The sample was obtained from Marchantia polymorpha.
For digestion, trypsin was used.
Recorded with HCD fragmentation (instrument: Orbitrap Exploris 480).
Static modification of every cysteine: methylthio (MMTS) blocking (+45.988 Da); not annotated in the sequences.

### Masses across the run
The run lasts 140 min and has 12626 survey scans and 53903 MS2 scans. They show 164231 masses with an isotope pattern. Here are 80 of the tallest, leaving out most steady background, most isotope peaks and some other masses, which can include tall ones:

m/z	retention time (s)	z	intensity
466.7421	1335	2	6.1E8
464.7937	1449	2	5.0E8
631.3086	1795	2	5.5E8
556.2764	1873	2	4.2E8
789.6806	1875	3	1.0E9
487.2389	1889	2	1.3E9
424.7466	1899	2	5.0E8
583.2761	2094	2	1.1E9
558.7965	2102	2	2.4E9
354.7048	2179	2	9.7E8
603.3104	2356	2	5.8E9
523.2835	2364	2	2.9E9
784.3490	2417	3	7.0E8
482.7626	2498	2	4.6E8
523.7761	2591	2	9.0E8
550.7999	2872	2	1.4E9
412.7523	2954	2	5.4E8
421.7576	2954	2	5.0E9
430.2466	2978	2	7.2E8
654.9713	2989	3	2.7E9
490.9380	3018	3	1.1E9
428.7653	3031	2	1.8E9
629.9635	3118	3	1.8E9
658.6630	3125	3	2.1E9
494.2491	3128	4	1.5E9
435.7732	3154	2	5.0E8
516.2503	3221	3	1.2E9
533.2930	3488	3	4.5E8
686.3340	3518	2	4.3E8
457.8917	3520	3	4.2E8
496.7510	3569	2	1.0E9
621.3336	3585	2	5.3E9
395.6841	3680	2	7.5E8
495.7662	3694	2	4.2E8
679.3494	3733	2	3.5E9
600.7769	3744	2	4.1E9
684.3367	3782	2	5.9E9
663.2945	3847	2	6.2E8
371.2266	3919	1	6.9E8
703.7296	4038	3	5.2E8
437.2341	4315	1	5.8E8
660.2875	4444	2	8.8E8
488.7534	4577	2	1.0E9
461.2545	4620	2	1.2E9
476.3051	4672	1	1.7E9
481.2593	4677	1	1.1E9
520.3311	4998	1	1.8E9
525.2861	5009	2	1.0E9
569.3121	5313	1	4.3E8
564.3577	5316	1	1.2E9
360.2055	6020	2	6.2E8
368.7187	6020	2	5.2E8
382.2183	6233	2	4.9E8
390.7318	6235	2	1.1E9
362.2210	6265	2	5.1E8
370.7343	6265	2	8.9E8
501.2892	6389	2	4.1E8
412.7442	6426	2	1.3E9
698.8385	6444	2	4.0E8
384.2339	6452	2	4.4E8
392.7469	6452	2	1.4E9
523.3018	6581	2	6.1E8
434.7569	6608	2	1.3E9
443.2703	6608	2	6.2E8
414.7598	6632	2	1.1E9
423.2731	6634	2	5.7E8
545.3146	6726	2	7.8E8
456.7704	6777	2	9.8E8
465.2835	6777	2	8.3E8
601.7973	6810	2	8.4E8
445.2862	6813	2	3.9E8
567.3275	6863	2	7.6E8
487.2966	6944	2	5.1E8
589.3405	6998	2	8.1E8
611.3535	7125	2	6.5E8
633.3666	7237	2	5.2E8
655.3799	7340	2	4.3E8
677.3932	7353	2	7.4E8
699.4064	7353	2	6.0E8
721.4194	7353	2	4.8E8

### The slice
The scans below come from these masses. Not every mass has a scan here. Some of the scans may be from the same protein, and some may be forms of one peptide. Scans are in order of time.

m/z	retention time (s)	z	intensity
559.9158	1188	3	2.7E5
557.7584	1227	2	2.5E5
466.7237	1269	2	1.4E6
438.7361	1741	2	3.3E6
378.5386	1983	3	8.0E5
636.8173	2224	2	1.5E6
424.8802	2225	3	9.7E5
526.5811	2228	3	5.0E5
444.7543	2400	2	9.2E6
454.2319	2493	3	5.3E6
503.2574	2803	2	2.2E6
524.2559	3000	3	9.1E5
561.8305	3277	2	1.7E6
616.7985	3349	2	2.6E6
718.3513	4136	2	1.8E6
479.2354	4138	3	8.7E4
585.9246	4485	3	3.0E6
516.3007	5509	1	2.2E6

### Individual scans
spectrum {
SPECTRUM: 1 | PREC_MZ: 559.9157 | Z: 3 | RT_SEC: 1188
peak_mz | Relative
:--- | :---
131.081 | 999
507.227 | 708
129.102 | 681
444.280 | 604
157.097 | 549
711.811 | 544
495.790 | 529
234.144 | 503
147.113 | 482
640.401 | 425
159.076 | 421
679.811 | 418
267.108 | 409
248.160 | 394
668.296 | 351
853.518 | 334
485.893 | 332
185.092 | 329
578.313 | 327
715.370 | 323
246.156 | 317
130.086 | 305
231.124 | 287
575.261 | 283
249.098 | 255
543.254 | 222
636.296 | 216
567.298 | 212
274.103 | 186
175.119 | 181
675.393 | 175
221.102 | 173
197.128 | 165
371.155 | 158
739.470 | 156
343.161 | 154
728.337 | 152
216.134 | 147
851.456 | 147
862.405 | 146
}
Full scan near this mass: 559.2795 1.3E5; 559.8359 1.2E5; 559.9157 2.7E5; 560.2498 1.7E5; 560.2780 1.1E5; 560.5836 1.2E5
Putative peptide: SAPSGESAEM[+15.9949]HGTSVSK
Est. probability: 99%
Fragment assignments: y1 = 147.113 | y2 = 234.144 | y6 = 578.313 | y7 = 715.370 | y8 = 862.405 | y11(2+) = 575.261 | y13(2+) = 668.296 | y14(2+) = 711.811 | y15(3+) = 507.227 | b2 = 159.076 | b4 = 343.161 | y1-18 = 129.102 | y1-17 = 130.086 | y2-18 = 216.134 | y13-64(2+) = 636.296 | y14-64(2+) = 679.811 | a2 = 131.081 | int(SGE) = 274.103 | int(PSGE) = 371.155

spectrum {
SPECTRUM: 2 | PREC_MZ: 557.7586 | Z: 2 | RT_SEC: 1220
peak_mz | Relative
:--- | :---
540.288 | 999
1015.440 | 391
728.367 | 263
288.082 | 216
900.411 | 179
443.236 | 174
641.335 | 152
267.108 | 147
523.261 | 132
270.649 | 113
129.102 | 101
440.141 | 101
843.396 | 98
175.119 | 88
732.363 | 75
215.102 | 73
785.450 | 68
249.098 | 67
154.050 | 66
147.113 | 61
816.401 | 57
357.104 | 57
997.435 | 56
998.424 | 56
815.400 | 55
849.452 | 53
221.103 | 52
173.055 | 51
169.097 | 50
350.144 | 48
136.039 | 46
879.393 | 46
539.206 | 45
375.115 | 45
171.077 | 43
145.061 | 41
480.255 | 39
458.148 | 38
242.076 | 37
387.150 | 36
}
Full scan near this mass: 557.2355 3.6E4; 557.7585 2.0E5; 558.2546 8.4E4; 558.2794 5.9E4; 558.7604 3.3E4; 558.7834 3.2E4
Putative peptide: VN[+0.9840]GDSTPPGNR
Est. probability: 99%
Fragment assignments: y1 = 175.119 | y4 = 443.236 | y5 = 540.288 | y5(2+) = 270.649 | y6 = 641.335 | y7 = 728.367 | y8 = 843.396 | y9 = 900.411 | y10 = 1015.440 | b2 = 215.102 | b4 = 387.150 | y5-17 = 523.261 | y10-18 = 997.435 | y10-17 = 998.424 | int(N[+0.9840]G-28) = 145.061 | int(N[+0.9840]G) = 173.055 | int(N[+0.9840]GD) = 288.082 | int(N[+0.9840]GDS) = 375.115

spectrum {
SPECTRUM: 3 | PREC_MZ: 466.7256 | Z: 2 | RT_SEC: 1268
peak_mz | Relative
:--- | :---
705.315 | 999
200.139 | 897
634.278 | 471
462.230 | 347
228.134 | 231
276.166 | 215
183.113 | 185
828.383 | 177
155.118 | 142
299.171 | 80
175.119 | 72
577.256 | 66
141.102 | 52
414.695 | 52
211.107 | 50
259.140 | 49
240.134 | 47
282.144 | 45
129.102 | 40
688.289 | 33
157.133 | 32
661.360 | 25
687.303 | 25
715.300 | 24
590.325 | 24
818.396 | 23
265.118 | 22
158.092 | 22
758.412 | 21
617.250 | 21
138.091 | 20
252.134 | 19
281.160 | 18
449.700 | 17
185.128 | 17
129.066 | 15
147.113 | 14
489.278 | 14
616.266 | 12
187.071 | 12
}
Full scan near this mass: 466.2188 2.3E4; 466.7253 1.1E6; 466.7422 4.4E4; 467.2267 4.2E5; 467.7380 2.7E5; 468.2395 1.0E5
Putative peptide: NLAGDGETR
Est. probability: 99%
Fragment assignments: y1 = 175.119 | y2 = 276.166 | y4 = 462.230 | y5 = 577.256 | y6 = 634.278 | y7 = 705.315 | y8 = 818.396 | b2 = 228.134 | b3 = 299.171 | y1-17 = 158.092 | y2-17 = 259.140 | y6-18 = 616.266 | y6-17 = 617.250 | y7-18 = 687.303 | y7-17 = 688.289 | b2-17 = 211.107 | b3-18 = 281.160 | b3-17 = 282.144 | a2 = 200.139 | int(AG) = 129.066 | int(LA-28) = 157.133 | int(LA) = 185.128 | int(GE) = 187.071

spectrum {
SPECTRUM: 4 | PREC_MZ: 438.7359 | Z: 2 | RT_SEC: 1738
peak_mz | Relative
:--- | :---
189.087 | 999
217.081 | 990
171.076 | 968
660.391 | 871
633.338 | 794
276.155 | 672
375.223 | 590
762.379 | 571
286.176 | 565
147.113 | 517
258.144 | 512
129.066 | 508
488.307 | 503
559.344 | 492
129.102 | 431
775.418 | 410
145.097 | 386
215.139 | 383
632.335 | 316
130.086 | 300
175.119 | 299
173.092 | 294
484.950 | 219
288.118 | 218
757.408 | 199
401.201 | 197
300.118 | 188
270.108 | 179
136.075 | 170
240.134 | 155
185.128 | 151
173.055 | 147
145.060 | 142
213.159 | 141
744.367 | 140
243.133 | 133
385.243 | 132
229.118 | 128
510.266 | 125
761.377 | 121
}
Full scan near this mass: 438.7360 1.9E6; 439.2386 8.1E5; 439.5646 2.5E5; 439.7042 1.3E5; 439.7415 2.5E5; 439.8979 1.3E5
Putative peptide: TDTALVEK
Est. probability: 99%
Fragment assignments: y1 = 147.113 | y2 = 276.155 | y3 = 375.223 | y4 = 488.307 | y5 = 559.344 | y6 = 660.391 | y7 = 775.418 | b2 = 217.081 | y1-18 = 129.102 | y1-17 = 130.086 | y2-18 = 258.144 | y7-18 = 757.408 | b3-18 = 300.118 | a2 = 189.087 | int(TA-28) = 145.097 | int(TA) = 173.092 | int(AL) = 185.128 | int(LV) = 213.159 | int(VE) = 229.118 | int(DTA-18) = 270.108 | int(TAL) = 286.176 | int(DTA) = 288.118 | int(TALV) = 385.243 | int(DTAL) = 401.201

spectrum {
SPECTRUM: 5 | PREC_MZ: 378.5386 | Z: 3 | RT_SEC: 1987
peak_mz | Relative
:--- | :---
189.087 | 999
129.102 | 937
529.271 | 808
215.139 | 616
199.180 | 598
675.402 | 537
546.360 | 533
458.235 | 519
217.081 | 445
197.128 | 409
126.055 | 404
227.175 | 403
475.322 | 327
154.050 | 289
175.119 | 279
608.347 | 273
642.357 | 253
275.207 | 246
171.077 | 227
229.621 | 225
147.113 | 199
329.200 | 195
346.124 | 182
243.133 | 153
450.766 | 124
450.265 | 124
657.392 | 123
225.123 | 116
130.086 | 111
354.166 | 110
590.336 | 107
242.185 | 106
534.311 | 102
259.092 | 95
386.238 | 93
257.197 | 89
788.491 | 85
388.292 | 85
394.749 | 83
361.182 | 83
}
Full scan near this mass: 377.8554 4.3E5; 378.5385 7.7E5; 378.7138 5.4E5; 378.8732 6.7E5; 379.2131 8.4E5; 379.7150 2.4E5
Putative peptide: SEELEASLKK
Est. probability: 99%
Fragment assignments: y1 = 147.113 | y2 = 275.207 | y3 = 388.292 | y4 = 475.322 | y5 = 546.360 | y6 = 675.402 | y7 = 788.491 | y7(2+) = 394.749 | b2 = 217.081 | b3 = 346.124 | y1-18 = 129.102 | y1-17 = 130.086 | y2-18 = 257.197 | y6-18 = 657.392 | y6-18(2+) = 329.200 | y8-18(2+) = 450.265 | a2 = 189.087 | y8-18(2+) M+1 = 450.766

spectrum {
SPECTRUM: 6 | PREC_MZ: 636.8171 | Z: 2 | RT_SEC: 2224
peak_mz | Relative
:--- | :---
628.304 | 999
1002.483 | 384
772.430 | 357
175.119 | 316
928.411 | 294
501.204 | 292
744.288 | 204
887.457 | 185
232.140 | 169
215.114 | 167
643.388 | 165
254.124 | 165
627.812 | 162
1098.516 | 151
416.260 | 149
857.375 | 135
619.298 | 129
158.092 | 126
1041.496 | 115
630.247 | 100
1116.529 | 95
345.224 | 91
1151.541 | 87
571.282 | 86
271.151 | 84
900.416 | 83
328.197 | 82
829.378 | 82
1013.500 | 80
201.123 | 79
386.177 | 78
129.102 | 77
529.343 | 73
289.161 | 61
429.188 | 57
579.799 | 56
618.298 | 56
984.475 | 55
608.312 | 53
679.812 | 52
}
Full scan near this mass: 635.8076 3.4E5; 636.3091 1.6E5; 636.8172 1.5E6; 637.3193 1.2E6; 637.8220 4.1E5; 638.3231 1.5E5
Putative peptide: NRDDENLALGR
Est. probability: 99%
Fragment assignments: y1 = 175.119 | y2 = 232.140 | y3 = 345.224 | y4 = 416.260 | y5 = 529.343 | y6 = 643.388 | y7 = 772.430 | y8 = 887.457 | y9 = 1002.483 | y10(2+) = 579.799 | b2 = 271.151 | b3 = 386.177 | b4 = 501.204 | b5 = 630.247 | b6 = 744.288 | b7 = 857.375 | b7(2+) = 429.188 | b8 = 928.411 | b9 = 1041.496 | b10 = 1098.516 | y1-17 = 158.092 | y2-17 = 215.114 | y3-17 = 328.197 | y9-18 = 984.475 | y10-17(2+) = 571.282 | b2-17 = 254.124 | a7 = 829.378 | a8 = 900.416 | a9 = 1013.500 | p-18(2+) = 627.812 | p-17(2+) = 628.304

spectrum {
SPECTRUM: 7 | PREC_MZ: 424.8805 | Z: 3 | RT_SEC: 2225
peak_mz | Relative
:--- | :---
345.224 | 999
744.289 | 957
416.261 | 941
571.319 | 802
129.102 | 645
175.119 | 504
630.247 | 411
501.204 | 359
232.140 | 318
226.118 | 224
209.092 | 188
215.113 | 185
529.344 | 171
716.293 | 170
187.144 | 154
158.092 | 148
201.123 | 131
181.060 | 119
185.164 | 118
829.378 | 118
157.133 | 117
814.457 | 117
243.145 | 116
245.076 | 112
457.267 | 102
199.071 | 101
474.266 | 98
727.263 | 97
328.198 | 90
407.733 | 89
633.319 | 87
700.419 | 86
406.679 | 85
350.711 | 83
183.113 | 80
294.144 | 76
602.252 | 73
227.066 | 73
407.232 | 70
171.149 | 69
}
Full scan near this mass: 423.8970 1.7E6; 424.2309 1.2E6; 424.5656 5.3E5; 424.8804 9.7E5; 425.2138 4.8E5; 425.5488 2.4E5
The same neutral mass as scan 6, at another charge and at about the same time. Recurring here: scan 6's b4, b5, b6, y1, y2, y3, y4 and y5.
Putative peptide: NRDDENLALGR
Est. probability: 99%
Fragment assignments: y1 = 175.119 | y2 = 232.140 | y3 = 345.224 | y4 = 416.261 | y5 = 529.344 | b4 = 501.204 | b5 = 630.247 | b6 = 744.289 | y1-17 = 158.092 | y2-17 = 215.113 | y3-17 = 328.198 | b6-17 = 727.263 | a5 = 602.252 | a6 = 716.293 | int(DE-18) = 227.066 | int(DE) = 245.076

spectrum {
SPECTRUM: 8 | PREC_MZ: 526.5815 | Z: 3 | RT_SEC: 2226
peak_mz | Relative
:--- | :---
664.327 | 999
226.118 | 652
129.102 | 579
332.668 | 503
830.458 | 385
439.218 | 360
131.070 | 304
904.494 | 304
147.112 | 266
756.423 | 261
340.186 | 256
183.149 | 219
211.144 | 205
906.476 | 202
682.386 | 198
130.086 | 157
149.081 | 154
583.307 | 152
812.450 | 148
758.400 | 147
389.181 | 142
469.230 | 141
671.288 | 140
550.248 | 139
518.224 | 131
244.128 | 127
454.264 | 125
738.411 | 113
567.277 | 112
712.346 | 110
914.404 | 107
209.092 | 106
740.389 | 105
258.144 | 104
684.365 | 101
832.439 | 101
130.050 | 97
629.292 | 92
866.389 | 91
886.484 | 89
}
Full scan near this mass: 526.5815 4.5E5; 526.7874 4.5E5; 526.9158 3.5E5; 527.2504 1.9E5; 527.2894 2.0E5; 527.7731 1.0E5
Putative peptide: DKPLEESDPQYEK
Est. probability: 99%
Fragment assignments: y1 = 147.112 | y3 = 439.218 | y4 = 567.277 | y5 = 664.327 | y5(2+) = 332.668 | y7 = 866.389 | b2 = 244.128 | b4 = 454.264 | b5 = 583.307 | b6 = 712.346 | b8 = 914.404 | y1-18 = 129.102 | y1-17 = 130.086 | y2-18 = 258.144 | y4-17 = 550.248 | b2-18 = 226.118 | int(PL-28) = 183.149 | int(PL) = 211.144 | int(PLE) = 340.186 | int(PQY) = 389.181 | int(PLEE) = 469.230 | int(PQYE) = 518.224 | int(PLEESD) = 671.288

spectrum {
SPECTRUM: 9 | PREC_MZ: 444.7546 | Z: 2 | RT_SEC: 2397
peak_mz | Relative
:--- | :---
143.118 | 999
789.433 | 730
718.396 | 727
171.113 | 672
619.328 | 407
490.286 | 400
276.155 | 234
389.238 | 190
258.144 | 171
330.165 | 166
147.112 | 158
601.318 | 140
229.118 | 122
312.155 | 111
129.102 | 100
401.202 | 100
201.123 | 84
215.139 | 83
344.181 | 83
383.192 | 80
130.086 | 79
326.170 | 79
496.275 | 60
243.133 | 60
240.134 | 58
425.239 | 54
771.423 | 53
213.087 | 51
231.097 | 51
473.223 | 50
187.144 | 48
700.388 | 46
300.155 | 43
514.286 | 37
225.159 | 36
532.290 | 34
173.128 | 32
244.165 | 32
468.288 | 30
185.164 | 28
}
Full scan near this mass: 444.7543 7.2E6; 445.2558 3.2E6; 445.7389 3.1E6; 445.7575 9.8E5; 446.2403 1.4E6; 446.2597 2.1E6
Putative peptide: VAVETLEK
Est. probability: 99%
Fragment assignments: y1 = 147.112 | y2 = 276.155 | y3 = 389.238 | y4 = 490.286 | y5 = 619.328 | y6 = 718.396 | y7 = 789.433 | b2 = 171.113 | y1-18 = 129.102 | y1-17 = 130.086 | y2-18 = 258.144 | y5-18 = 601.318 | y6-18 = 700.388 | y7-18 = 771.423 | a2 = 143.118 | int(TL-28) = 187.144 | int(VE-28) = 201.123 | int(ET-18) = 213.087 | int(TL) = 215.139 | int(VE) = 229.118 | int(ET) = 231.097 | int(LE) = 243.133 | int(AVE) = 300.155 | int(VET-18) = 312.155 | int(ETL-18) = 326.170 | int(VET) = 330.165 | int(ETL) = 344.181 | int(AVET) = 401.202 | int(ETLE) = 473.223

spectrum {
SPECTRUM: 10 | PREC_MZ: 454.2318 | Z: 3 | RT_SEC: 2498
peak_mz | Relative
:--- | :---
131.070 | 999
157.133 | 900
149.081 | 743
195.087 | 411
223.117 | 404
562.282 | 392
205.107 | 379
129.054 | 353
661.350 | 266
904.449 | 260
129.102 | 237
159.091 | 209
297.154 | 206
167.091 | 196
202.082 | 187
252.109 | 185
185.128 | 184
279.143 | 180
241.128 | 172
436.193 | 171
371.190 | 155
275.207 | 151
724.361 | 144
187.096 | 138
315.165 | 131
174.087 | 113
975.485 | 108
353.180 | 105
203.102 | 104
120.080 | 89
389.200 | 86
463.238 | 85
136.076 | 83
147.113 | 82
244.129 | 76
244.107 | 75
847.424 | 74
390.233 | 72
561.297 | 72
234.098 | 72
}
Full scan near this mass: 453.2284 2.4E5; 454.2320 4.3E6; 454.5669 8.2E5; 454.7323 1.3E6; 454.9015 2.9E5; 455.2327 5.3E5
Putative peptide: AINSAGWVGDDKK
Est. probability: 99%
Fragment assignments: y1 = 147.113 | y2 = 275.207 | y3 = 390.233 | y5 = 562.282 | y6 = 661.350 | y7 = 847.424 | y8 = 904.449 | y9 = 975.485 | b2 = 185.128 | y1-18 = 129.102 | y4-18(2+) = 244.129 | a2 = 157.133 | int(INS-18) = 297.154 | int(INS) = 315.165 | imm. W = 159.091

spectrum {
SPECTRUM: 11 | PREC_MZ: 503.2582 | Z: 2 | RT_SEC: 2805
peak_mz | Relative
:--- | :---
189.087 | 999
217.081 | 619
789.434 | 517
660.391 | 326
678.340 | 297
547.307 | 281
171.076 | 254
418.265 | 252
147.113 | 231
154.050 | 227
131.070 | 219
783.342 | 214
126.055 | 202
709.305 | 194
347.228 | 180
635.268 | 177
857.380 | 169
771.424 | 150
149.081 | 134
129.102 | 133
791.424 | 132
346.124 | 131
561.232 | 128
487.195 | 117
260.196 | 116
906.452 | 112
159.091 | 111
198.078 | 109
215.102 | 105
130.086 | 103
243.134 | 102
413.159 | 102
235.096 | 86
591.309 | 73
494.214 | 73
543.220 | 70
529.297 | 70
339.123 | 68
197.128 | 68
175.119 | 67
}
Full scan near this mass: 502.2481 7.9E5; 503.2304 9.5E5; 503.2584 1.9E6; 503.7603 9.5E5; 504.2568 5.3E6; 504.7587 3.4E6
Relative to scan 5, this peptide measures about 128.09 Da lighter. Recurring here: scan 5's b2, b3 and y1. Moved by the same mass: scan 5's y3 to 260.196 (y2 here), y4 to 347.228 (y3 here), y5 to 418.265 (y4 here), y6 to 547.307 (y5 here), y7 to 660.391 (y6 here).
Putative peptide: SEELEASLK
Est. probability: 99%
Fragment assignments: y1 = 147.113 | y2 = 260.196 | y3 = 347.228 | y4 = 418.265 | y5 = 547.307 | y6 = 660.391 | y7 = 789.434 | b2 = 217.081 | b3 = 346.124 | y1-18 = 129.102 | y1-17 = 130.086 | y5-18 = 529.297 | y7-18 = 771.424 | a2 = 189.087 | int(EL) = 243.134

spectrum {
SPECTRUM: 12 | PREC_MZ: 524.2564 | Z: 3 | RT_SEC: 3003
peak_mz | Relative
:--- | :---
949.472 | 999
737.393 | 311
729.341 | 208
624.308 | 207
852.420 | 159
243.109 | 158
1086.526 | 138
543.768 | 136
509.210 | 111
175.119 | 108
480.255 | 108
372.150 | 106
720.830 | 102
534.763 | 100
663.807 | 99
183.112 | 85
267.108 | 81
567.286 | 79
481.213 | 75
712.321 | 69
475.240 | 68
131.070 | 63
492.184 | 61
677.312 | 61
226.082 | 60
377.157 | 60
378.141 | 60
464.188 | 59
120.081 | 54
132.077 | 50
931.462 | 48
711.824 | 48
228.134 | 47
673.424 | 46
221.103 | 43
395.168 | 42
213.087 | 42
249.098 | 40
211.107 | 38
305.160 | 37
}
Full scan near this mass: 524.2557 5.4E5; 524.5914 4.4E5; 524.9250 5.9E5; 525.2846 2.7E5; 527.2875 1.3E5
Putative peptide: INQEHPDLGSGTFR
Est. probability: 99%
Fragment assignments: y1 = 175.119 | y4 = 480.255 | y5 = 567.286 | y6 = 624.308 | y7 = 737.393 | y8 = 852.420 | y9 = 949.472 | y9(2+) = 475.240 | y10 = 1086.526 | y10(2+) = 543.768 | y13(2+) = 729.341 | b2 = 228.134 | y2-17 = 305.160 | y9-18 = 931.462 | y10-18(2+) = 534.763 | y12-17(2+) = 663.807 | y13-17(2+) = 720.830 | b2-17 = 211.107 | int(PD) = 213.087 | int(NQ) = 243.109 | int(EH-18) = 249.098 | int(EH) = 267.108 | int(NQE) = 372.150 | int(QEH-18) = 377.157 | int(QEH) = 395.168 | int(NQEH) = 509.210 | imm. F = 120.081

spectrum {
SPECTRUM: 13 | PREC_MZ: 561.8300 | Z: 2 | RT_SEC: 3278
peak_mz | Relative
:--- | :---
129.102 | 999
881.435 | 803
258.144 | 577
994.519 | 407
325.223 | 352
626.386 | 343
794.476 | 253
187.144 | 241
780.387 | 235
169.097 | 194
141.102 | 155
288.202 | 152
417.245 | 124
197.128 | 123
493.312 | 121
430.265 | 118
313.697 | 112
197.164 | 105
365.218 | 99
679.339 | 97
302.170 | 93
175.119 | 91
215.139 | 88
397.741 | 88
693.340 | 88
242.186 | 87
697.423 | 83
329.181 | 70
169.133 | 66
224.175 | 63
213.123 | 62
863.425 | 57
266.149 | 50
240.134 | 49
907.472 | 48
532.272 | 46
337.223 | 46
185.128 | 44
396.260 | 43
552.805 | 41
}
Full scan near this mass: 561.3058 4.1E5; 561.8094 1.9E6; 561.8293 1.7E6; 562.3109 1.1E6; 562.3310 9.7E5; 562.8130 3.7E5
Putative peptide: SGLAPAPVKPSV
Est. probability: 98%
Fragment assignments: y3 = 302.170 | y4 = 430.265 | y6 = 626.386 | y6(2+) = 313.697 | y7 = 697.423 | y8 = 794.476 | y8(2+) = 397.741 | b3 = 258.144 | b4 = 329.181 | b3-18 = 240.134 | int(PAP) = 266.149 | int(PVK) = 325.223 | int(PAPV) = 365.218 | int(APVK) = 396.260 | int(PAPVK) = 493.312

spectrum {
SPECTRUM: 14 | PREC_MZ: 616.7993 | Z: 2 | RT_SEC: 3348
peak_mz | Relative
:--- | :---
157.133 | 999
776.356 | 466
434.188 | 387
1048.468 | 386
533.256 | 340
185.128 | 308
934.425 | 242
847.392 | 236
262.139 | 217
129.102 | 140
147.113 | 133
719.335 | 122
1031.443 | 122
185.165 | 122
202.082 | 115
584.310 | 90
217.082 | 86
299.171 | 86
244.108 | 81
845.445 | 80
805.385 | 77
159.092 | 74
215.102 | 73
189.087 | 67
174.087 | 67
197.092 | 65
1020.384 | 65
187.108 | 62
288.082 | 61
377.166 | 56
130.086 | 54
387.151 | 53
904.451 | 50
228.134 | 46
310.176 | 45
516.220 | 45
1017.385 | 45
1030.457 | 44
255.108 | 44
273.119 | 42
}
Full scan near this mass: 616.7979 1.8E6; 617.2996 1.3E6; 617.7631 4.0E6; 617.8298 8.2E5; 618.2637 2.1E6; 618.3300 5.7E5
Against scan 10, this peptide measures about 128.09 Da lighter. The peaks in common include that scan's b2 and y1. Moved by the same mass: scan 10's y3 to 262.139 (y2 here), y5 to 434.188 (y4 here), y6 to 533.256 (y5 here), y7 to 719.335 (y6 here), y8 to 776.356 (y7 here).
Putative peptide: AINSAGWVGDDK
Est. probability: 99%
Fragment assignments: y1 = 147.113 | y2 = 262.139 | y3 = 377.166 | y4 = 434.188 | y5 = 533.256 | y6 = 719.335 | y7 = 776.356 | y8 = 847.392 | y9 = 934.425 | y10 = 1048.468 | b2 = 185.128 | b3 = 299.171 | y1-18 = 129.102 | y1-17 = 130.086 | y10-18 = 1030.457 | y10-17 = 1031.443 | a2 = 157.133 | int(NS-28) = 174.087 | int(NS) = 202.082 | int(IN) = 228.134 | int(GW) = 244.108 | int(NSA-18) = 255.108 | int(NSA) = 273.119 | int(GDD) = 288.082 | int(VGDD) = 387.151 | imm. W = 159.092

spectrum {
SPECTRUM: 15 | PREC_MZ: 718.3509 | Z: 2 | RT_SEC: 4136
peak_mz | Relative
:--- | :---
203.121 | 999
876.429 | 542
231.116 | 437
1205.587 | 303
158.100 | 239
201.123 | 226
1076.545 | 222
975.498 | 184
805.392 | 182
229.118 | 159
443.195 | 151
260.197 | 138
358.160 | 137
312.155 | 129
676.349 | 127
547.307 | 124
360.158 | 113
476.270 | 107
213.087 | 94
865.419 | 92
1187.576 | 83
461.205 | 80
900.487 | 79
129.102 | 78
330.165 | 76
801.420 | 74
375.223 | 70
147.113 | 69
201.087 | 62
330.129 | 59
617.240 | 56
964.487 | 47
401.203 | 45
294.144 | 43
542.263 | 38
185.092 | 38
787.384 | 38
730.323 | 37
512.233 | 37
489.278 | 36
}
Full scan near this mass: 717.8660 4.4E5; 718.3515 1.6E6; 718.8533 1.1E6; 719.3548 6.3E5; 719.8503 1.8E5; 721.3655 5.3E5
Putative peptide: MVETVAEEATDLK
Est. probability: 99%
Fragment assignments: y1 = 147.113 | y2 = 260.197 | y3 = 375.223 | y4 = 476.270 | y5 = 547.307 | y6 = 676.349 | y7 = 805.392 | y8 = 876.429 | y9 = 975.498 | y10 = 1076.545 | y11 = 1205.587 | b2 = 231.116 | b3 = 360.158 | b4 = 461.205 | y1-18 = 129.102 | y6-17(2+) = 330.165 | y7-18 = 787.384 | y11-18 = 1187.576 | b4-18 = 443.195 | b5-18 = 542.263 | a2 = 203.121 | int(AE) = 201.087 | int(TV) = 201.123 | int(VE) = 229.118 | int(AEE) = 330.129 | int(ETVA) = 401.203

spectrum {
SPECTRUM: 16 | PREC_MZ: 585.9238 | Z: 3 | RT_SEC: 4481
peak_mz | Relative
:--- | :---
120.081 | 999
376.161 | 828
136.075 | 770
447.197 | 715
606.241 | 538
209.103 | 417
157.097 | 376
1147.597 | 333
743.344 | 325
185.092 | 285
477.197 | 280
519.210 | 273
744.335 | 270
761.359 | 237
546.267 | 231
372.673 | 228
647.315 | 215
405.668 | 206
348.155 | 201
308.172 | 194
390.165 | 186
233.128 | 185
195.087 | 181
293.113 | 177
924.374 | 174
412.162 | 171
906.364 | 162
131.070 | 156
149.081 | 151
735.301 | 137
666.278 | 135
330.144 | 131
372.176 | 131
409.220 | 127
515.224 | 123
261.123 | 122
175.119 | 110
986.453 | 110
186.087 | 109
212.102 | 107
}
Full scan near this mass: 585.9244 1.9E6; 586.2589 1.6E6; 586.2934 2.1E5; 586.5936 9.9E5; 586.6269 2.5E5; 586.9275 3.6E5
Putative peptide: none found

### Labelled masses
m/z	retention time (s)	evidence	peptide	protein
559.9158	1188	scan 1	SAPSGESAEM[+15.9949]HGTSVSK	S-acyltransferase (A0A176W6X7)
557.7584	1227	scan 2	VN[+0.9840]GDSTPPGNR	S-acyltransferase (A0A176W6X7)
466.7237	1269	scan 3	NLAGDGETR	S-acyltransferase (A0A176W6X7)
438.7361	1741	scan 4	TDTALVEK	transketolase (A0A176VV86)
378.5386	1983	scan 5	SEELEASLKK	Major facilitator superfamily (MFS) profile domain-containing protein (A0AAF6BS65)
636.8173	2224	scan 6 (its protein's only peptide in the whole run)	NRDDENLALGR	Sugar phosphate transporter domain-containing protein (A0A176W5Q5) (rests on one peptide)
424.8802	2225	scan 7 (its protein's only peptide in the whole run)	NRDDENLALGR	Sugar phosphate transporter domain-containing protein (A0A176W5Q5) (rests on one peptide)
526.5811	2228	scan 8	DKPLEESDPQYEK	PX domain-containing protein (A0A176W022)
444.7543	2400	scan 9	VAVETLEK	transketolase (A0A176VV86)
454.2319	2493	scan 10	AINSAGWVGDDKK	S-acyltransferase (A0A176W6X7)
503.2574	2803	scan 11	SEELEASLK	Major facilitator superfamily (MFS) profile domain-containing protein (A0AAF6BS65)
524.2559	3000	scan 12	INQEHPDLGSGTFR	phosphoglucomutase (alpha-D-glucose-1,6-bisphosphate-dependent) (A0AAF6B8Q8)
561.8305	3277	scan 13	SGLAPAPVKPSV	Major facilitator superfamily (MFS) profile domain-containing protein (A0A176VZ04)
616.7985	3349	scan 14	AINSAGWVGDDK	S-acyltransferase (A0A176W6X7)
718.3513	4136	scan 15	MVETVAEEATDLK	Major facilitator superfamily (MFS) profile domain-containing protein (A0A176VZ04)
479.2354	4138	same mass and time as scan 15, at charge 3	MVETVAEEATDLK	Major facilitator superfamily (MFS) profile domain-containing protein (A0A176VZ04)
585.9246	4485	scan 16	unlabelled	-
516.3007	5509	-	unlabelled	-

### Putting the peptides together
- Scans 1, 2, 3, 10 and 14: 5 peptides of S-acyltransferase (AXG93_115s1640, A0A176W6X7). These scans cover residues 316-328, 665-681, 737-745 and 781-791 of its 791 residues.
- Scans 4 and 9: 2 peptides of transketolase (AXG93_3340s1130, A0A176VV86). These scans cover residues 204-219 of its 877 residues.
- Scans 5 and 11: 2 peptides of Major facilitator superfamily (MFS) profile domain-containing protein (Mp_6g14990, A0AAF6BS65). These scans cover residues 231-240 of its 487 residues.
- Scans 13 and 15: 2 peptides of Major facilitator superfamily (MFS) profile domain-containing protein (AXG93_2506s1030, A0A176VZ04). These scans cover residues 31-43 and 523-534 of its 534 residues.